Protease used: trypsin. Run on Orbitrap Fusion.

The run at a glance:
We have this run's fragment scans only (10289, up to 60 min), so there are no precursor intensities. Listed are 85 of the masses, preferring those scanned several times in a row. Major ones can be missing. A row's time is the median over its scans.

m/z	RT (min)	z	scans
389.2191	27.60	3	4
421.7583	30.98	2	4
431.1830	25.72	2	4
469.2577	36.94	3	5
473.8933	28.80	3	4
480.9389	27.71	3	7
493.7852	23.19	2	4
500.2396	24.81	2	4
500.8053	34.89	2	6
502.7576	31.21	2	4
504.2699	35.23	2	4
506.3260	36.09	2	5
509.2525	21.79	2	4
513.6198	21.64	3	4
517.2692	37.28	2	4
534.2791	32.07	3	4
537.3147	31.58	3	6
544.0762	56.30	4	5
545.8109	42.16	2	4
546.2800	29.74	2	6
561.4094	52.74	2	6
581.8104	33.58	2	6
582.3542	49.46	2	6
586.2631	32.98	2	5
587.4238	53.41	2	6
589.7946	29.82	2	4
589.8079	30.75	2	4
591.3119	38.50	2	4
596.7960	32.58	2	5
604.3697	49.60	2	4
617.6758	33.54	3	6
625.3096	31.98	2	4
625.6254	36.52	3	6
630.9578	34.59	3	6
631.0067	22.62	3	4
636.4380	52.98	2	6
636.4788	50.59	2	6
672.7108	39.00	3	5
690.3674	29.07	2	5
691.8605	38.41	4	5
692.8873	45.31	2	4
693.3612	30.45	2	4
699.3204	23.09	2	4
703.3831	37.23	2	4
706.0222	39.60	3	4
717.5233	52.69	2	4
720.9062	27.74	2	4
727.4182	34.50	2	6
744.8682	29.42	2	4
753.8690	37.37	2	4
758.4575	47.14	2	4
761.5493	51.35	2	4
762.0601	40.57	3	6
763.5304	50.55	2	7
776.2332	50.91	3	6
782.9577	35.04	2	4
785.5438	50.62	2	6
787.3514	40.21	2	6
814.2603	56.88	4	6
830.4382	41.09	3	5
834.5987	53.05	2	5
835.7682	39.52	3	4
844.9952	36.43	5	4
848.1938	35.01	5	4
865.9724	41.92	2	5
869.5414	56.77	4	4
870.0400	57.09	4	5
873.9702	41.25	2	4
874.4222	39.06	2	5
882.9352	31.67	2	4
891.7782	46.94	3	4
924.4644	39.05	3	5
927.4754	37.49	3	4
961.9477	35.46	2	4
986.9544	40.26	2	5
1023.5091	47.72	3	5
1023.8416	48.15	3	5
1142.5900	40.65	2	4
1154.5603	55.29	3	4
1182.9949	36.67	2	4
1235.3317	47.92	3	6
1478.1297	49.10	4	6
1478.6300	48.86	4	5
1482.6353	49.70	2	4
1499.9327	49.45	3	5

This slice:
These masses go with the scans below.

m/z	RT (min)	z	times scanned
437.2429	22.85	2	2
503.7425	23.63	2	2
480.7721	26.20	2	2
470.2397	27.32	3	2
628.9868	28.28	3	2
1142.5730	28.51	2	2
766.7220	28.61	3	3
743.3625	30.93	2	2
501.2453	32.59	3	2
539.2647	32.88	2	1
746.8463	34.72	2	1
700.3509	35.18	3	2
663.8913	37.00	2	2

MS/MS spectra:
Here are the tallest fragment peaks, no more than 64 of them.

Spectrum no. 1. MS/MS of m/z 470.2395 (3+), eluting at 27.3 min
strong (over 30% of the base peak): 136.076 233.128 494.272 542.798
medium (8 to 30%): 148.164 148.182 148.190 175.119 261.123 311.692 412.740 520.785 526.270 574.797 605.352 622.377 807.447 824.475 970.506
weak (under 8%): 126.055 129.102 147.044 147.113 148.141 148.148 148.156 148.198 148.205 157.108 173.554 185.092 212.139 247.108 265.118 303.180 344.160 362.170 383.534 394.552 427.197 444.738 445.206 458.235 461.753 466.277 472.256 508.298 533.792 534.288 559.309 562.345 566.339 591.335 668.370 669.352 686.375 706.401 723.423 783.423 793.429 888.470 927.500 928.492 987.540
Assignment: YPPYTTPPR(me)M(ox)R - 0.80
Fragment ions:
mz,ion
542.798,y(9)-CH4SO^2+
136.076,imm. Y
233.128,a(2)
494.272,y(8)-CH4SO^2+
261.123,b(2)
574.797,y(9)^2+
175.119,y(1)
622.377,y(5)-CH4SO
412.740,y(7)-CH4SO^2+
526.270,y(8)^2+
824.475,y(7)-CH4SO
362.170,int PYT
466.277,int TPPR(me)
344.160,int PYT-H2O
686.375,y(5)
444.738,y(7)^2+
987.540,y(8)-CH4SO
723.423,y(6)-CH4SO
157.108,y(1)-H2O
669.352,y(5)-NH3
383.534,y(9)^3+
888.470,y(7)

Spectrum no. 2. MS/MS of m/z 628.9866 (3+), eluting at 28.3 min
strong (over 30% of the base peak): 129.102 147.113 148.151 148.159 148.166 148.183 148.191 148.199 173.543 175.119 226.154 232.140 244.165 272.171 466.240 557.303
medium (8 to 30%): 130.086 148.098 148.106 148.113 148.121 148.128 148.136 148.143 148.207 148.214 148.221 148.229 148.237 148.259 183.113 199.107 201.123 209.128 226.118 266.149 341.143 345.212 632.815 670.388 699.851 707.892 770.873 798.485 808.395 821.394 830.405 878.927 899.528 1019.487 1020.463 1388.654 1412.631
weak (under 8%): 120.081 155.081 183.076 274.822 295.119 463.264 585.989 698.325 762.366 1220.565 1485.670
Assignment: KPQDNLRPEGEFETPK - 0.90
Fragment ions:
mz,ion
244.165,y(2)
129.102,y(1)-H2O
147.113,y(1)
226.154,b(2)
878.927,y(15)^2+
130.086,y(1)-NH3
770.873,b(13)^2+
821.394,b(14)^2+
226.118,b(4)-H2O^2+
632.815,b(11)^2+
341.143,int PQD
345.212,y(3)
699.851,y(12)-H2O^2+
830.405,y(14)^2+
209.128,b(2)-NH3
762.366,b(13)-NH3^2+
120.081,imm. F

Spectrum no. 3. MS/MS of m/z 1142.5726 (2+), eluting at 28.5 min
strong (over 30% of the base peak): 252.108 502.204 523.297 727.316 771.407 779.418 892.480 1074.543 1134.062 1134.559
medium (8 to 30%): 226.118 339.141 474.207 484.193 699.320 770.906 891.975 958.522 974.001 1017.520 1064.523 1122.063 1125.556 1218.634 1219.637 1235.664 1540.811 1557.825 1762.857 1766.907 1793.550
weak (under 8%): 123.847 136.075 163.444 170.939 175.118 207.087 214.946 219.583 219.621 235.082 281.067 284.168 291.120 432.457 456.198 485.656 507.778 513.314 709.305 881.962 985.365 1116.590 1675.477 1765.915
Assignment: HNSYPQPPQPYPAQRPPGPR - 0.90
Fragment ions:
mz,ion
1134.559,precursor-NH3^2+ M+1
523.297,y(5)
1134.062,precursor-NH3^2+
502.204,b(4)
892.480,y(16)^2+ M+1
252.108,b(2)
727.316,b(6)
771.407,y(14)-NH3^2+ M+1
779.418,y(14)^2+
770.906,y(14)-NH3^2+
891.975,y(16)^2+
474.207,a(4)
1540.811,y(14)-NH3
339.141,b(3)
484.193,b(4)-H2O
1557.825,y(14)
226.118,int PQ
1219.637,y(11)-NH3 M+1
699.320,a(6)
1235.664,y(11)
958.522,y(9)-NH3
1218.634,y(11)-NH3
1765.915,y(16)-NH3
709.305,b(6)-H2O
235.082,b(2)-NH3
175.118,y(1)
136.075,imm. Y

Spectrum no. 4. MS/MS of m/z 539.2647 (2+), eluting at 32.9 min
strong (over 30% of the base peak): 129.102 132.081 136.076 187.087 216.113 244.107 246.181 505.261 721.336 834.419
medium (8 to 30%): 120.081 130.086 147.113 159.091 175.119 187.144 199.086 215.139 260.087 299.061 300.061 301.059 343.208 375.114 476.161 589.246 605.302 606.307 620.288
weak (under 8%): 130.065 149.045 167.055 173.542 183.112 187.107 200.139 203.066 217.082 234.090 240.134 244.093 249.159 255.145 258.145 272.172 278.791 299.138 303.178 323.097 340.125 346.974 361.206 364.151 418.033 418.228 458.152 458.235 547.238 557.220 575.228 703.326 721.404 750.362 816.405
Assignment: GWLTDSGDVK - 0.99
Fragment ions:
mz,ion
244.107,b(2)
216.113,a(2)
721.336,y(7)
246.181,y(2)
834.419,y(8)
505.261,y(5)
129.102,y(1)-H2O
147.113,y(1)
620.288,y(6)
260.087,int DSG
130.086,y(1)-NH3
187.144,int LT-CO
375.114,int DSGD
159.091,imm. W
215.139,int LT
217.082,int TD
458.235,b(4)
816.405,y(8)-H2O
703.326,y(7)-H2O
418.228,y(4)
203.066,int DS
361.206,y(3)

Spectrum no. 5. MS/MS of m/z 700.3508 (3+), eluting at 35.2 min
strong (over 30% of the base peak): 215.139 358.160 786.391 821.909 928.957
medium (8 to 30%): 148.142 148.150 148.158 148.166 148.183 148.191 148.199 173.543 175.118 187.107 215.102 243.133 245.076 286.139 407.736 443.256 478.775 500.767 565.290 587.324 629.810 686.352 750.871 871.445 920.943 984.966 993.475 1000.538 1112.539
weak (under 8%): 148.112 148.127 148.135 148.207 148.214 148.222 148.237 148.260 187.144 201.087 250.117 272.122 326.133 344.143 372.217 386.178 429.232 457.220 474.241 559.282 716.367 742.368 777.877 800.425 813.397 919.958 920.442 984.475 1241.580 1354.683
Assignment: LEDVAAELEEQRELANNR - 0.99
Fragment ions:
mz,ion
821.909,y(14)^2+
786.391,y(13)^2+
928.957,y(16)^2+
358.160,b(3)
215.139,a(2)
871.445,y(15)^2+
243.133,b(2)
686.352,y(11)^2+
750.871,y(12)^2+
500.767,y(8)^2+
993.475,y(17)^2+
175.118,y(1)
187.107,int DV-CO
565.290,y(9)^2+
920.943,y(16)-NH3^2+ M+1
587.324,y(5)
215.102,int DV
1112.539,y(9)-NH3
984.966,y(17)-NH3^2+
286.139,int DVA
245.076,int ED
629.810,y(10)^2+
813.397,b(14)^2+
1241.580,y(10)-NH3
920.442,y(16)-NH3^2+
716.367,y(6)
474.241,y(4)
984.475,y(17)-H2O^2+
272.122,int AAE
201.087,int AE
919.958,y(16)-H2O^2+
344.143,int EDV
386.178,y(3)-NH3
326.133,int EDV-H2O
777.877,y(13)-NH3^2+

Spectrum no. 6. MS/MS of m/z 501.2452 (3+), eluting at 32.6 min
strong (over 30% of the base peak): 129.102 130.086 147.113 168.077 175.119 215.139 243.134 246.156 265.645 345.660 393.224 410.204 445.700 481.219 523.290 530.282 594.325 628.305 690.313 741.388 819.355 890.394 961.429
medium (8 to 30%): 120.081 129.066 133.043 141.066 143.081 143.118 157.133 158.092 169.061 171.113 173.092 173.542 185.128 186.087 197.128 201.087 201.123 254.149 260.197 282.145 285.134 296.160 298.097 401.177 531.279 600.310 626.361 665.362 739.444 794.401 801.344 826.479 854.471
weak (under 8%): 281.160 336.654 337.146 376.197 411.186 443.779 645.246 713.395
Assignment: QGLELAAEC(cam)HFAR - 0.99
Fragment ions:
mz,ion
690.313,y(5)
890.394,y(7)
530.282,y(4)
819.355,y(6)
393.224,y(3)
961.429,y(8)
175.119,y(1)
215.139,int LE-CO
243.134,int LE
410.204,b(4)-H2O
445.700,y(7)^2+
594.325,b(6)-H2O
345.660,y(5)^2+
246.156,y(2)
481.219,y(8)^2+
265.645,y(4)^2+
523.290,b(5)-H2O
168.077,b(2)-H2O
401.177,y(6)-H2O^2+
298.097,int C(cam)H
143.081,int AA
157.133,int LA-CO
185.128,int LA
143.118,int GL-CO
665.362,b(7)-H2O
171.113,int GL
282.145,b(3)-NH3
120.081,imm. F
801.344,y(6)-H2O
133.043,imm. C(cam)
169.061,b(2)-NH3
158.092,a(2)
186.087,b(2)
173.092,int AE-CO
201.087,int AE
794.401,b(8)-H2O
285.134,int HF
281.160,b(3)-H2O
337.146,y(5)-NH3^2+
376.197,y(3)-NH3
411.186,b(4)-NH3

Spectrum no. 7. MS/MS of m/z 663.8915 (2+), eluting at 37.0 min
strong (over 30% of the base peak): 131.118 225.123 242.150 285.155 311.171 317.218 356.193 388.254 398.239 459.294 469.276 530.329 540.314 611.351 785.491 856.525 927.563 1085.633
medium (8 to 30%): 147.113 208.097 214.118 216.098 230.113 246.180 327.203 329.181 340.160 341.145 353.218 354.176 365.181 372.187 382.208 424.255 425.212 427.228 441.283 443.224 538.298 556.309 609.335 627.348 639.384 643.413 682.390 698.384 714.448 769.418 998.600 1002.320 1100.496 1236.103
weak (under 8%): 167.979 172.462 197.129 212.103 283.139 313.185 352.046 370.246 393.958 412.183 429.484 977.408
Assignment: LQSAAAAALAAAAVK - 0.99
Fragment ions:
mz,ion
242.150,b(2)
1085.633,y(13)
927.563,y(11)
856.525,y(10)
225.123,b(2)-NH3
530.329,y(6)
785.491,y(9)
388.254,y(4)
459.294,y(5)
285.155,int AAAA
311.171,b(3)-H2O
317.218,y(3)
329.181,b(3)
643.413,y(7)
714.448,y(8)
230.113,int SAA
998.600,y(12)
214.118,int AAA
246.180,y(2)
382.208,b(4)-H2O
327.203,int AAAL
147.113,y(1)
216.098,int QS
370.246,y(4)-H2O
313.185,int AAAV
212.103,int SAA-H2O

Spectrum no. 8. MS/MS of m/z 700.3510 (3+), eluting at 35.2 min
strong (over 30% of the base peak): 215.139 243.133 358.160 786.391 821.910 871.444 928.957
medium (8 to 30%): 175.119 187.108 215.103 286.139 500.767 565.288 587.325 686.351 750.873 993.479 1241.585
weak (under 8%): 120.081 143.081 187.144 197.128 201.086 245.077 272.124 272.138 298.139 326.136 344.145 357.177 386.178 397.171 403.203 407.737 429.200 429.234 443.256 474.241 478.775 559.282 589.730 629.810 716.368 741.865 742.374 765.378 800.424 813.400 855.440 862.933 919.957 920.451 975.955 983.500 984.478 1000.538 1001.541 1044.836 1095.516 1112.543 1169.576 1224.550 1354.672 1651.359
The same precursor as scan 5 and at about the same time. Recurring here: that scan's y(10)^2+, y(11)^2+, y(12)^2+, y(13)^2+, y(14)^2+, y(15)^2+, y(16)^2+ and y(17)^2+.
Assignment: LEDVAAELEEQRELANNR - 0.99
Fragment ions:
mz,ion
821.910,y(14)^2+
928.957,y(16)^2+
786.391,y(13)^2+
871.444,y(15)^2+
215.139,a(2)
358.160,b(3)
243.133,b(2)
686.351,y(11)^2+
750.873,y(12)^2+
993.479,y(17)^2+
175.119,y(1)
500.767,y(8)^2+
187.108,int DV-CO
587.325,y(5)
286.139,int DVA
565.288,y(9)^2+
1241.585,y(10)-NH3
215.103,int DV
920.451,y(16)-NH3^2+
245.077,int ED
813.400,b(14)^2+
272.124,int AAE
474.241,y(4)
862.933,y(15)-NH3^2+
629.810,y(10)^2+
716.368,y(6)
984.478,y(17)-H2O^2+
1112.543,y(9)-NH3
855.440,y(7)-NH3
344.145,int EDV
143.081,int AA
201.086,int AE
919.957,y(16)-H2O^2+
983.500,y(8)-NH3
357.177,int DVAA
403.203,y(3)
741.865,y(12)-H2O^2+
386.178,y(3)-NH3
272.138,y(2)-NH3
326.136,int EDV-H2O
1354.672,y(11)-NH3

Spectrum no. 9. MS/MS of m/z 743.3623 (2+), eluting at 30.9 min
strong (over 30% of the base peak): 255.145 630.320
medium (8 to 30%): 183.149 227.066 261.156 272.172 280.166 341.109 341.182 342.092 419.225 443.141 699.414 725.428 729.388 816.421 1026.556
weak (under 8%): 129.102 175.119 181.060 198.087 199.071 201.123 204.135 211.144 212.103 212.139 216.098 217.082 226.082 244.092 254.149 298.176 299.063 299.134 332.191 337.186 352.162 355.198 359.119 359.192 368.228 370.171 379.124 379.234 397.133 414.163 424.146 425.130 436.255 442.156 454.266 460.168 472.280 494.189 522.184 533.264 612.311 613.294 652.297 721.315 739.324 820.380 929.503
Assignment: QDDAPLN(deam)VPNSAGGK isolated at M+2 - 0.60 or QDDAPLNVPNSAGGK isolated at M+3 - 0.25
The extra dalton could be deamidation or an isotope peak.
Fragment ions under the best match:
mz,ion
630.320,y(7)
341.109,b(3)-H2O
729.388,y(8)
342.092,b(3)-NH3
419.225,y(5)
227.066,b(2)-NH3
261.156,y(3)
612.311,y(7)-H2O
244.092,b(2)
332.191,y(4)
613.294,y(7)-NH3
359.119,b(3)
299.134,int PNS
129.102,y(1)-H2O
226.082,b(2)-H2O
533.264,y(6)
370.171,int PNSA
204.135,y(2)
216.098,a(2)

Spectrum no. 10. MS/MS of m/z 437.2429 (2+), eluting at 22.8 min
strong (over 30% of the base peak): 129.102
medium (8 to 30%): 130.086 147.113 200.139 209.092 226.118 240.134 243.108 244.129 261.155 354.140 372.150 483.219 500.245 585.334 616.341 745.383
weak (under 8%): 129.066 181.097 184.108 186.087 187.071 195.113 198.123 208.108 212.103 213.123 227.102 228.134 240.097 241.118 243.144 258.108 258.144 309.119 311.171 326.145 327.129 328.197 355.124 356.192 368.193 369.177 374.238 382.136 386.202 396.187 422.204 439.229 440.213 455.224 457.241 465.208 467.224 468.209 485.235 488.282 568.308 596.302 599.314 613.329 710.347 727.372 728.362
Assignment: KEGANINK - 0.99
Fragment ions:
mz,ion
129.102,y(1)-H2O
483.219,b(5)-NH3
261.155,y(2)
243.108,int GAN
130.086,y(1)-NH3
147.113,y(1)
372.150,int EGAN
616.341,y(6)
745.383,y(7)
244.129,y(2)-NH3
500.245,b(5)
585.334,a(6)
240.134,b(2)-H2O
613.329,b(6)
374.238,y(3)
356.192,int GANI
728.362,y(7)-NH3
727.372,b(7)
241.118,b(2)-NH3
258.144,b(2)
243.144,y(2)-H2O
488.282,y(4)
386.202,b(4)
258.108,int EGA
369.177,b(4)-NH3
710.347,b(7)-NH3
596.302,b(6)-NH3
240.097,int EGA-H2O
599.314,y(6)-NH3
368.193,b(4)-H2O

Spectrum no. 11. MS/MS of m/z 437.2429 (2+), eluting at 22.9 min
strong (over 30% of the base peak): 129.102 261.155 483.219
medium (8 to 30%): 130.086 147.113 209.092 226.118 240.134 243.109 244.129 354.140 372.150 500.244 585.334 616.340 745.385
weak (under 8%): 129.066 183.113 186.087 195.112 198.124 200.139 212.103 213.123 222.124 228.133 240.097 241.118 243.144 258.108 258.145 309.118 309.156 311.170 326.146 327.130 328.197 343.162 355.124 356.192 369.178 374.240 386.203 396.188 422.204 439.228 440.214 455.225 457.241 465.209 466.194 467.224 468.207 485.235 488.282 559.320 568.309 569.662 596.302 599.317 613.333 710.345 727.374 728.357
Same precursor as scan 10 and at about the same time. The peaks in common include that scan's b(6), b(7), y(1), y(2), y(3), y(4), y(6) and y(7).
Assignment: KEGANINK - 0.99
Fragment ions:
mz,ion
129.102,y(1)-H2O
261.155,y(2)
483.219,b(5)-NH3
130.086,y(1)-NH3
243.109,int GAN
147.113,y(1)
616.340,y(6)
372.150,int EGAN
745.385,y(7)
244.129,y(2)-NH3
585.334,a(6)
240.134,b(2)-H2O
500.244,b(5)
727.374,b(7)
613.333,b(6)
241.118,b(2)-NH3
374.240,y(3)
356.192,int GANI
596.302,b(6)-NH3
728.357,y(7)-NH3
258.145,b(2)
258.108,int EGA
243.144,y(2)-H2O
710.345,b(7)-NH3
488.282,y(4)
369.178,b(4)-NH3
240.097,int EGA-H2O
559.320,y(5)
386.203,b(4)
599.317,y(6)-NH3

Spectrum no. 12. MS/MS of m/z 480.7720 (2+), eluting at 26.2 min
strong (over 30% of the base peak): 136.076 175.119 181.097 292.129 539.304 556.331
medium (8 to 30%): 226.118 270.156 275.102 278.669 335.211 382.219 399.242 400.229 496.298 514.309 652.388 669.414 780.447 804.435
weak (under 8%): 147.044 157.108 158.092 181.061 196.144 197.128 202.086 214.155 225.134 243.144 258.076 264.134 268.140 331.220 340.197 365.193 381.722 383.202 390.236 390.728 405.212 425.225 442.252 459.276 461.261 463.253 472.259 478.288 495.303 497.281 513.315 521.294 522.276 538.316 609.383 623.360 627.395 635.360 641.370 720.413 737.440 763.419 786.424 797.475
Assignment: YQIPQRR - 0.99
Fragment ions:
mz,ion
136.076,imm. Y
292.129,b(2)
539.304,y(4)-NH3
175.119,y(1)
556.331,y(4)
652.388,y(5)-NH3
278.669,y(4)^2+
275.102,b(2)-NH3
382.219,int PQR
669.414,y(5)
270.156,y(4)-NH3^2+
399.242,y(6)^2+
226.118,int PQ
780.447,y(6)-NH3
335.211,y(5)^2+
264.134,a(2)
495.303,int IPQR
158.092,y(1)-NH3
472.259,precursor-NH3^2+
442.252,y(3)-NH3
405.212,b(3)
786.424,b(6)
797.475,y(6)
390.728,y(6)-NH3^2+
157.108,y(1)-H2O
459.276,y(3)
331.220,y(2)

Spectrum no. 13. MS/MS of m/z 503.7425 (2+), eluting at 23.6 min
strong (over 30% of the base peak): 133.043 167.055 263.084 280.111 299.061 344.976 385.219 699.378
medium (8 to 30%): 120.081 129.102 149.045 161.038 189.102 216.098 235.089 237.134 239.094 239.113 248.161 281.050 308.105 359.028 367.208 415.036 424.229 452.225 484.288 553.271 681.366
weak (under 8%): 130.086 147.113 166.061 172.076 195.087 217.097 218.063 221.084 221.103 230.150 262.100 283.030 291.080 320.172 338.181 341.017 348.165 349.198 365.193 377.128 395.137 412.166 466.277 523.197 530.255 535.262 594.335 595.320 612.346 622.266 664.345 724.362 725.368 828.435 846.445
Assignment: C(cam)FSQVHTK - 0.99
Fragment ions:
mz,ion
280.111,a(2)
699.378,y(6)
133.043,a(1)
385.219,y(3)
367.208,y(3)-H2O
239.113,int HT
120.081,imm. F
248.161,y(2)
237.134,int VH
452.225,int SQVH
216.098,int SQ
681.366,y(6)-H2O
308.105,b(2)
484.288,y(4)
129.102,y(1)-H2O
395.137,b(3)
147.113,y(1)
846.445,y(7)
230.150,y(2)-H2O
338.181,int VHT
130.086,y(1)-NH3
466.277,y(4)-H2O
595.320,y(5)-NH3
828.435,y(7)-H2O
377.128,b(3)-H2O
523.197,b(4)
594.335,y(5)-H2O
221.103,int HT-H2O
320.172,int VHT-H2O
622.266,b(5)
365.193,int QVH
612.346,y(5)

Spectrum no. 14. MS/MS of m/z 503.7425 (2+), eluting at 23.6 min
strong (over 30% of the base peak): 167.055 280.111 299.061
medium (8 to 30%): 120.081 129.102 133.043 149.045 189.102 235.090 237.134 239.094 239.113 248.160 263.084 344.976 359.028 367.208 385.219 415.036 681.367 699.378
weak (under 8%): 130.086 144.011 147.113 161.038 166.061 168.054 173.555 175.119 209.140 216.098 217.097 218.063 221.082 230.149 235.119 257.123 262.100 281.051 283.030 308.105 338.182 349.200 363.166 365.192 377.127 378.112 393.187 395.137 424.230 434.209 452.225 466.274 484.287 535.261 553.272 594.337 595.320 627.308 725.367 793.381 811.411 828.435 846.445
The same precursor as scan 13 and at about the same time. Recurring here: that scan's b(2), b(3), y(1), y(2), y(3), y(4), y(6) and y(7).
Assignment: C(cam)FSQVHTK - 0.99
Fragment ions:
mz,ion
280.111,a(2)
133.043,a(1)
699.378,y(6)
385.219,y(3)
367.208,y(3)-H2O
248.160,y(2)
120.081,imm. F
681.367,y(6)-H2O
129.102,y(1)-H2O
484.287,y(4)
452.225,int SQVH
308.105,b(2)
147.113,y(1)
846.445,y(7)
395.137,b(3)
466.274,y(4)-H2O
130.086,y(1)-NH3
338.182,int VHT
595.320,y(5)-NH3
594.337,y(5)-H2O
363.166,int FSQ
828.435,y(7)-H2O
377.127,b(3)-H2O
365.192,int QVH
230.149,y(2)-H2O

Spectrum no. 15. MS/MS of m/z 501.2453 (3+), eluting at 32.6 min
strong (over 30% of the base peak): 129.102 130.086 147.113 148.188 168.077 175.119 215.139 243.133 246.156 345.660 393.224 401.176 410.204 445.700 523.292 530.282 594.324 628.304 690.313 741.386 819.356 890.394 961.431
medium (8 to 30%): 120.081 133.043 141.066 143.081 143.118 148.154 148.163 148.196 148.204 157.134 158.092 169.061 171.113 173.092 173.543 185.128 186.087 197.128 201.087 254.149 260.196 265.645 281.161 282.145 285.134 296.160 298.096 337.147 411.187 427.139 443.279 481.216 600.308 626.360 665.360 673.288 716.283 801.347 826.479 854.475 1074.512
The same precursor as scan 6 and at about the same time. Recurring here: that scan's y(4)^2+, y(5), y(5)^2+, y(6), y(7), y(7)^2+, y(8) and y(8)^2+.
Assignment: QGLELAAEC(cam)HFAR - 0.99
Fragment ions:
mz,ion
690.313,y(5)
890.394,y(7)
393.224,y(3)
530.282,y(4)
819.356,y(6)
961.431,y(8)
175.119,y(1)
410.204,b(4)-H2O
445.700,y(7)^2+
594.324,b(6)-H2O
215.139,int LE-CO
168.077,b(2)-H2O
246.156,y(2)
243.133,int LE
523.292,b(5)-H2O
345.660,y(5)^2+
401.176,y(6)-H2O^2+
265.645,y(4)^2+
282.145,b(3)-NH3
143.118,int GL-CO
481.216,y(8)^2+
133.043,imm. C(cam)
157.134,int LA-CO
665.360,b(7)-H2O
185.128,int LA
298.096,int C(cam)H
281.161,b(3)-H2O
158.092,a(2)
285.134,int HF
801.347,y(6)-H2O
171.113,int GL
120.081,imm. F
673.288,y(5)-NH3
186.087,b(2)
337.147,y(5)-NH3^2+
201.087,int AE
1074.512,y(9)
411.187,b(4)-NH3
427.139,int EC(cam)H
169.061,b(2)-NH3
173.092,int AE-CO
143.081,int AA

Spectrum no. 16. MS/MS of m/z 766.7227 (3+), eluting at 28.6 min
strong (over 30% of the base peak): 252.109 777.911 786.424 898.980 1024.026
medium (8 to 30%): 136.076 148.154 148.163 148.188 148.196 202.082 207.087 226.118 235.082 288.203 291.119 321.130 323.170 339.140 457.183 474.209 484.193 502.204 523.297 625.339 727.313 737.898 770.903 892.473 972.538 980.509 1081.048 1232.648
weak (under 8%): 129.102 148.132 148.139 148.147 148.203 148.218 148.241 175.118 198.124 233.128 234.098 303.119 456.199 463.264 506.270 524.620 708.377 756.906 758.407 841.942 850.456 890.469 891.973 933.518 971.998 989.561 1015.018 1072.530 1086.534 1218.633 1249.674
Relative to scan 3, this peptide measures about 14.02 Da heavier. Shared peaks include scan 3's b(2), b(3), b(4), b(6), y(1) and y(5). Shifted by that mass, divided by the ion's charge: scan 3's y(11) to 1249.674, y(14)^2+ to 786.424, y(16)^2+ to 898.980.
Assignment: HNSYPQPPQPYPAQR(me)PPGPR - 0.85
Fragment ions:
mz,ion
898.980,y(16)^2+
786.424,y(14)^2+
252.109,b(2)
1024.026,y(18)^2+
777.911,y(14)-NH3^2+
226.118,int PQ
1081.048,y(19)^2+
523.297,y(5)
737.898,y(13)^2+
339.140,b(3)
980.509,y(17)^2+
323.170,int PQP
502.204,b(4)
484.193,b(4)-H2O
235.082,b(2)-NH3
727.313,b(6)
1232.648,y(11)-NH3
625.339,y(11)^2+
321.130,b(3)-H2O
972.538,y(9)-NH3
474.209,a(4)
136.076,imm. Y
202.082,int NS
850.456,y(15)^2+
198.124,int PQ-CO
175.118,y(1)
1249.674,y(11)
890.469,y(16)-NH3^2+
1015.018,y(18)-H2O^2+
234.098,b(2)-H2O
1072.530,y(19)-NH3^2+
841.942,y(15)-NH3^2+
971.998,y(17)-NH3^2+
506.270,y(5)-NH3
989.561,y(9)

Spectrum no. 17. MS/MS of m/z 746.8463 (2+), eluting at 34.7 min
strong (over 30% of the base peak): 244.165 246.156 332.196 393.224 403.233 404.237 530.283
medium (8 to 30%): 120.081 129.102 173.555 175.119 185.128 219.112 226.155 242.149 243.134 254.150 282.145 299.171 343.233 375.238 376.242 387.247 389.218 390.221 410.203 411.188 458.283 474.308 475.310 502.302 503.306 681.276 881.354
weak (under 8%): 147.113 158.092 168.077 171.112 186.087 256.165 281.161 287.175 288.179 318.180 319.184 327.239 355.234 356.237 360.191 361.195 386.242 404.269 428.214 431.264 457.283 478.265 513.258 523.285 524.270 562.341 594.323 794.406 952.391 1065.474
Against scan 6, the neutral mass is about 9.04 Da lighter. The peaks in common include that scan's b(2), y(1), y(2), y(3) and y(4). Moved by the same mass: scan 6's y(5) to 681.276, y(7) to 881.354, y(8) to 952.391.
Assignment: QGLELAAEC(triox)HFAR - 0.90
Fragment ions:
mz,ion
393.224,y(3)
530.283,y(4)
246.156,y(2)
175.119,y(1)
120.081,imm. F
410.203,b(4)-H2O
411.188,b(4)-NH3
299.171,b(3)
681.276,y(5)
282.145,b(3)-NH3
881.354,y(7)
186.087,b(2)
952.391,y(8)
168.077,b(2)-H2O
523.285,b(5)-H2O
594.323,b(6)-H2O
1065.474,y(9)
256.165,int LAA
281.161,b(3)-H2O
794.406,b(8)-H2O
524.270,b(5)-NH3
513.258,y(4)-NH3
428.214,b(4)
158.092,a(2)

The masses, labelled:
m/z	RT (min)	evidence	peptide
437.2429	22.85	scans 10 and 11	KEGANINK
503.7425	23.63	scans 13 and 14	C(cam)FSQVHTK
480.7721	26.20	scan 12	YQIPQRR
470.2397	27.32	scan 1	YPPYTTPPR(me)M(ox)R (uncertain)
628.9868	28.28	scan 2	KPQDNLRPEGEFETPK
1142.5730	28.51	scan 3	HNSYPQPPQPYPAQRPPGPR
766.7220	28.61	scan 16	HNSYPQPPQPYPAQR(me)PPGPR
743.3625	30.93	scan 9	QDDAPLN(deam)VPNSAGGK isolated at M+2 (uncertain)
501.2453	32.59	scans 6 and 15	QGLELAAEC(cam)HFAR
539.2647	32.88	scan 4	GWLTDSGDVK
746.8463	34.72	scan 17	QGLELAAEC(triox)HFAR
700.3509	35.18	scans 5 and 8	LEDVAAELEEQRELANNR
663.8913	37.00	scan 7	LQSAAAAALAAAAVK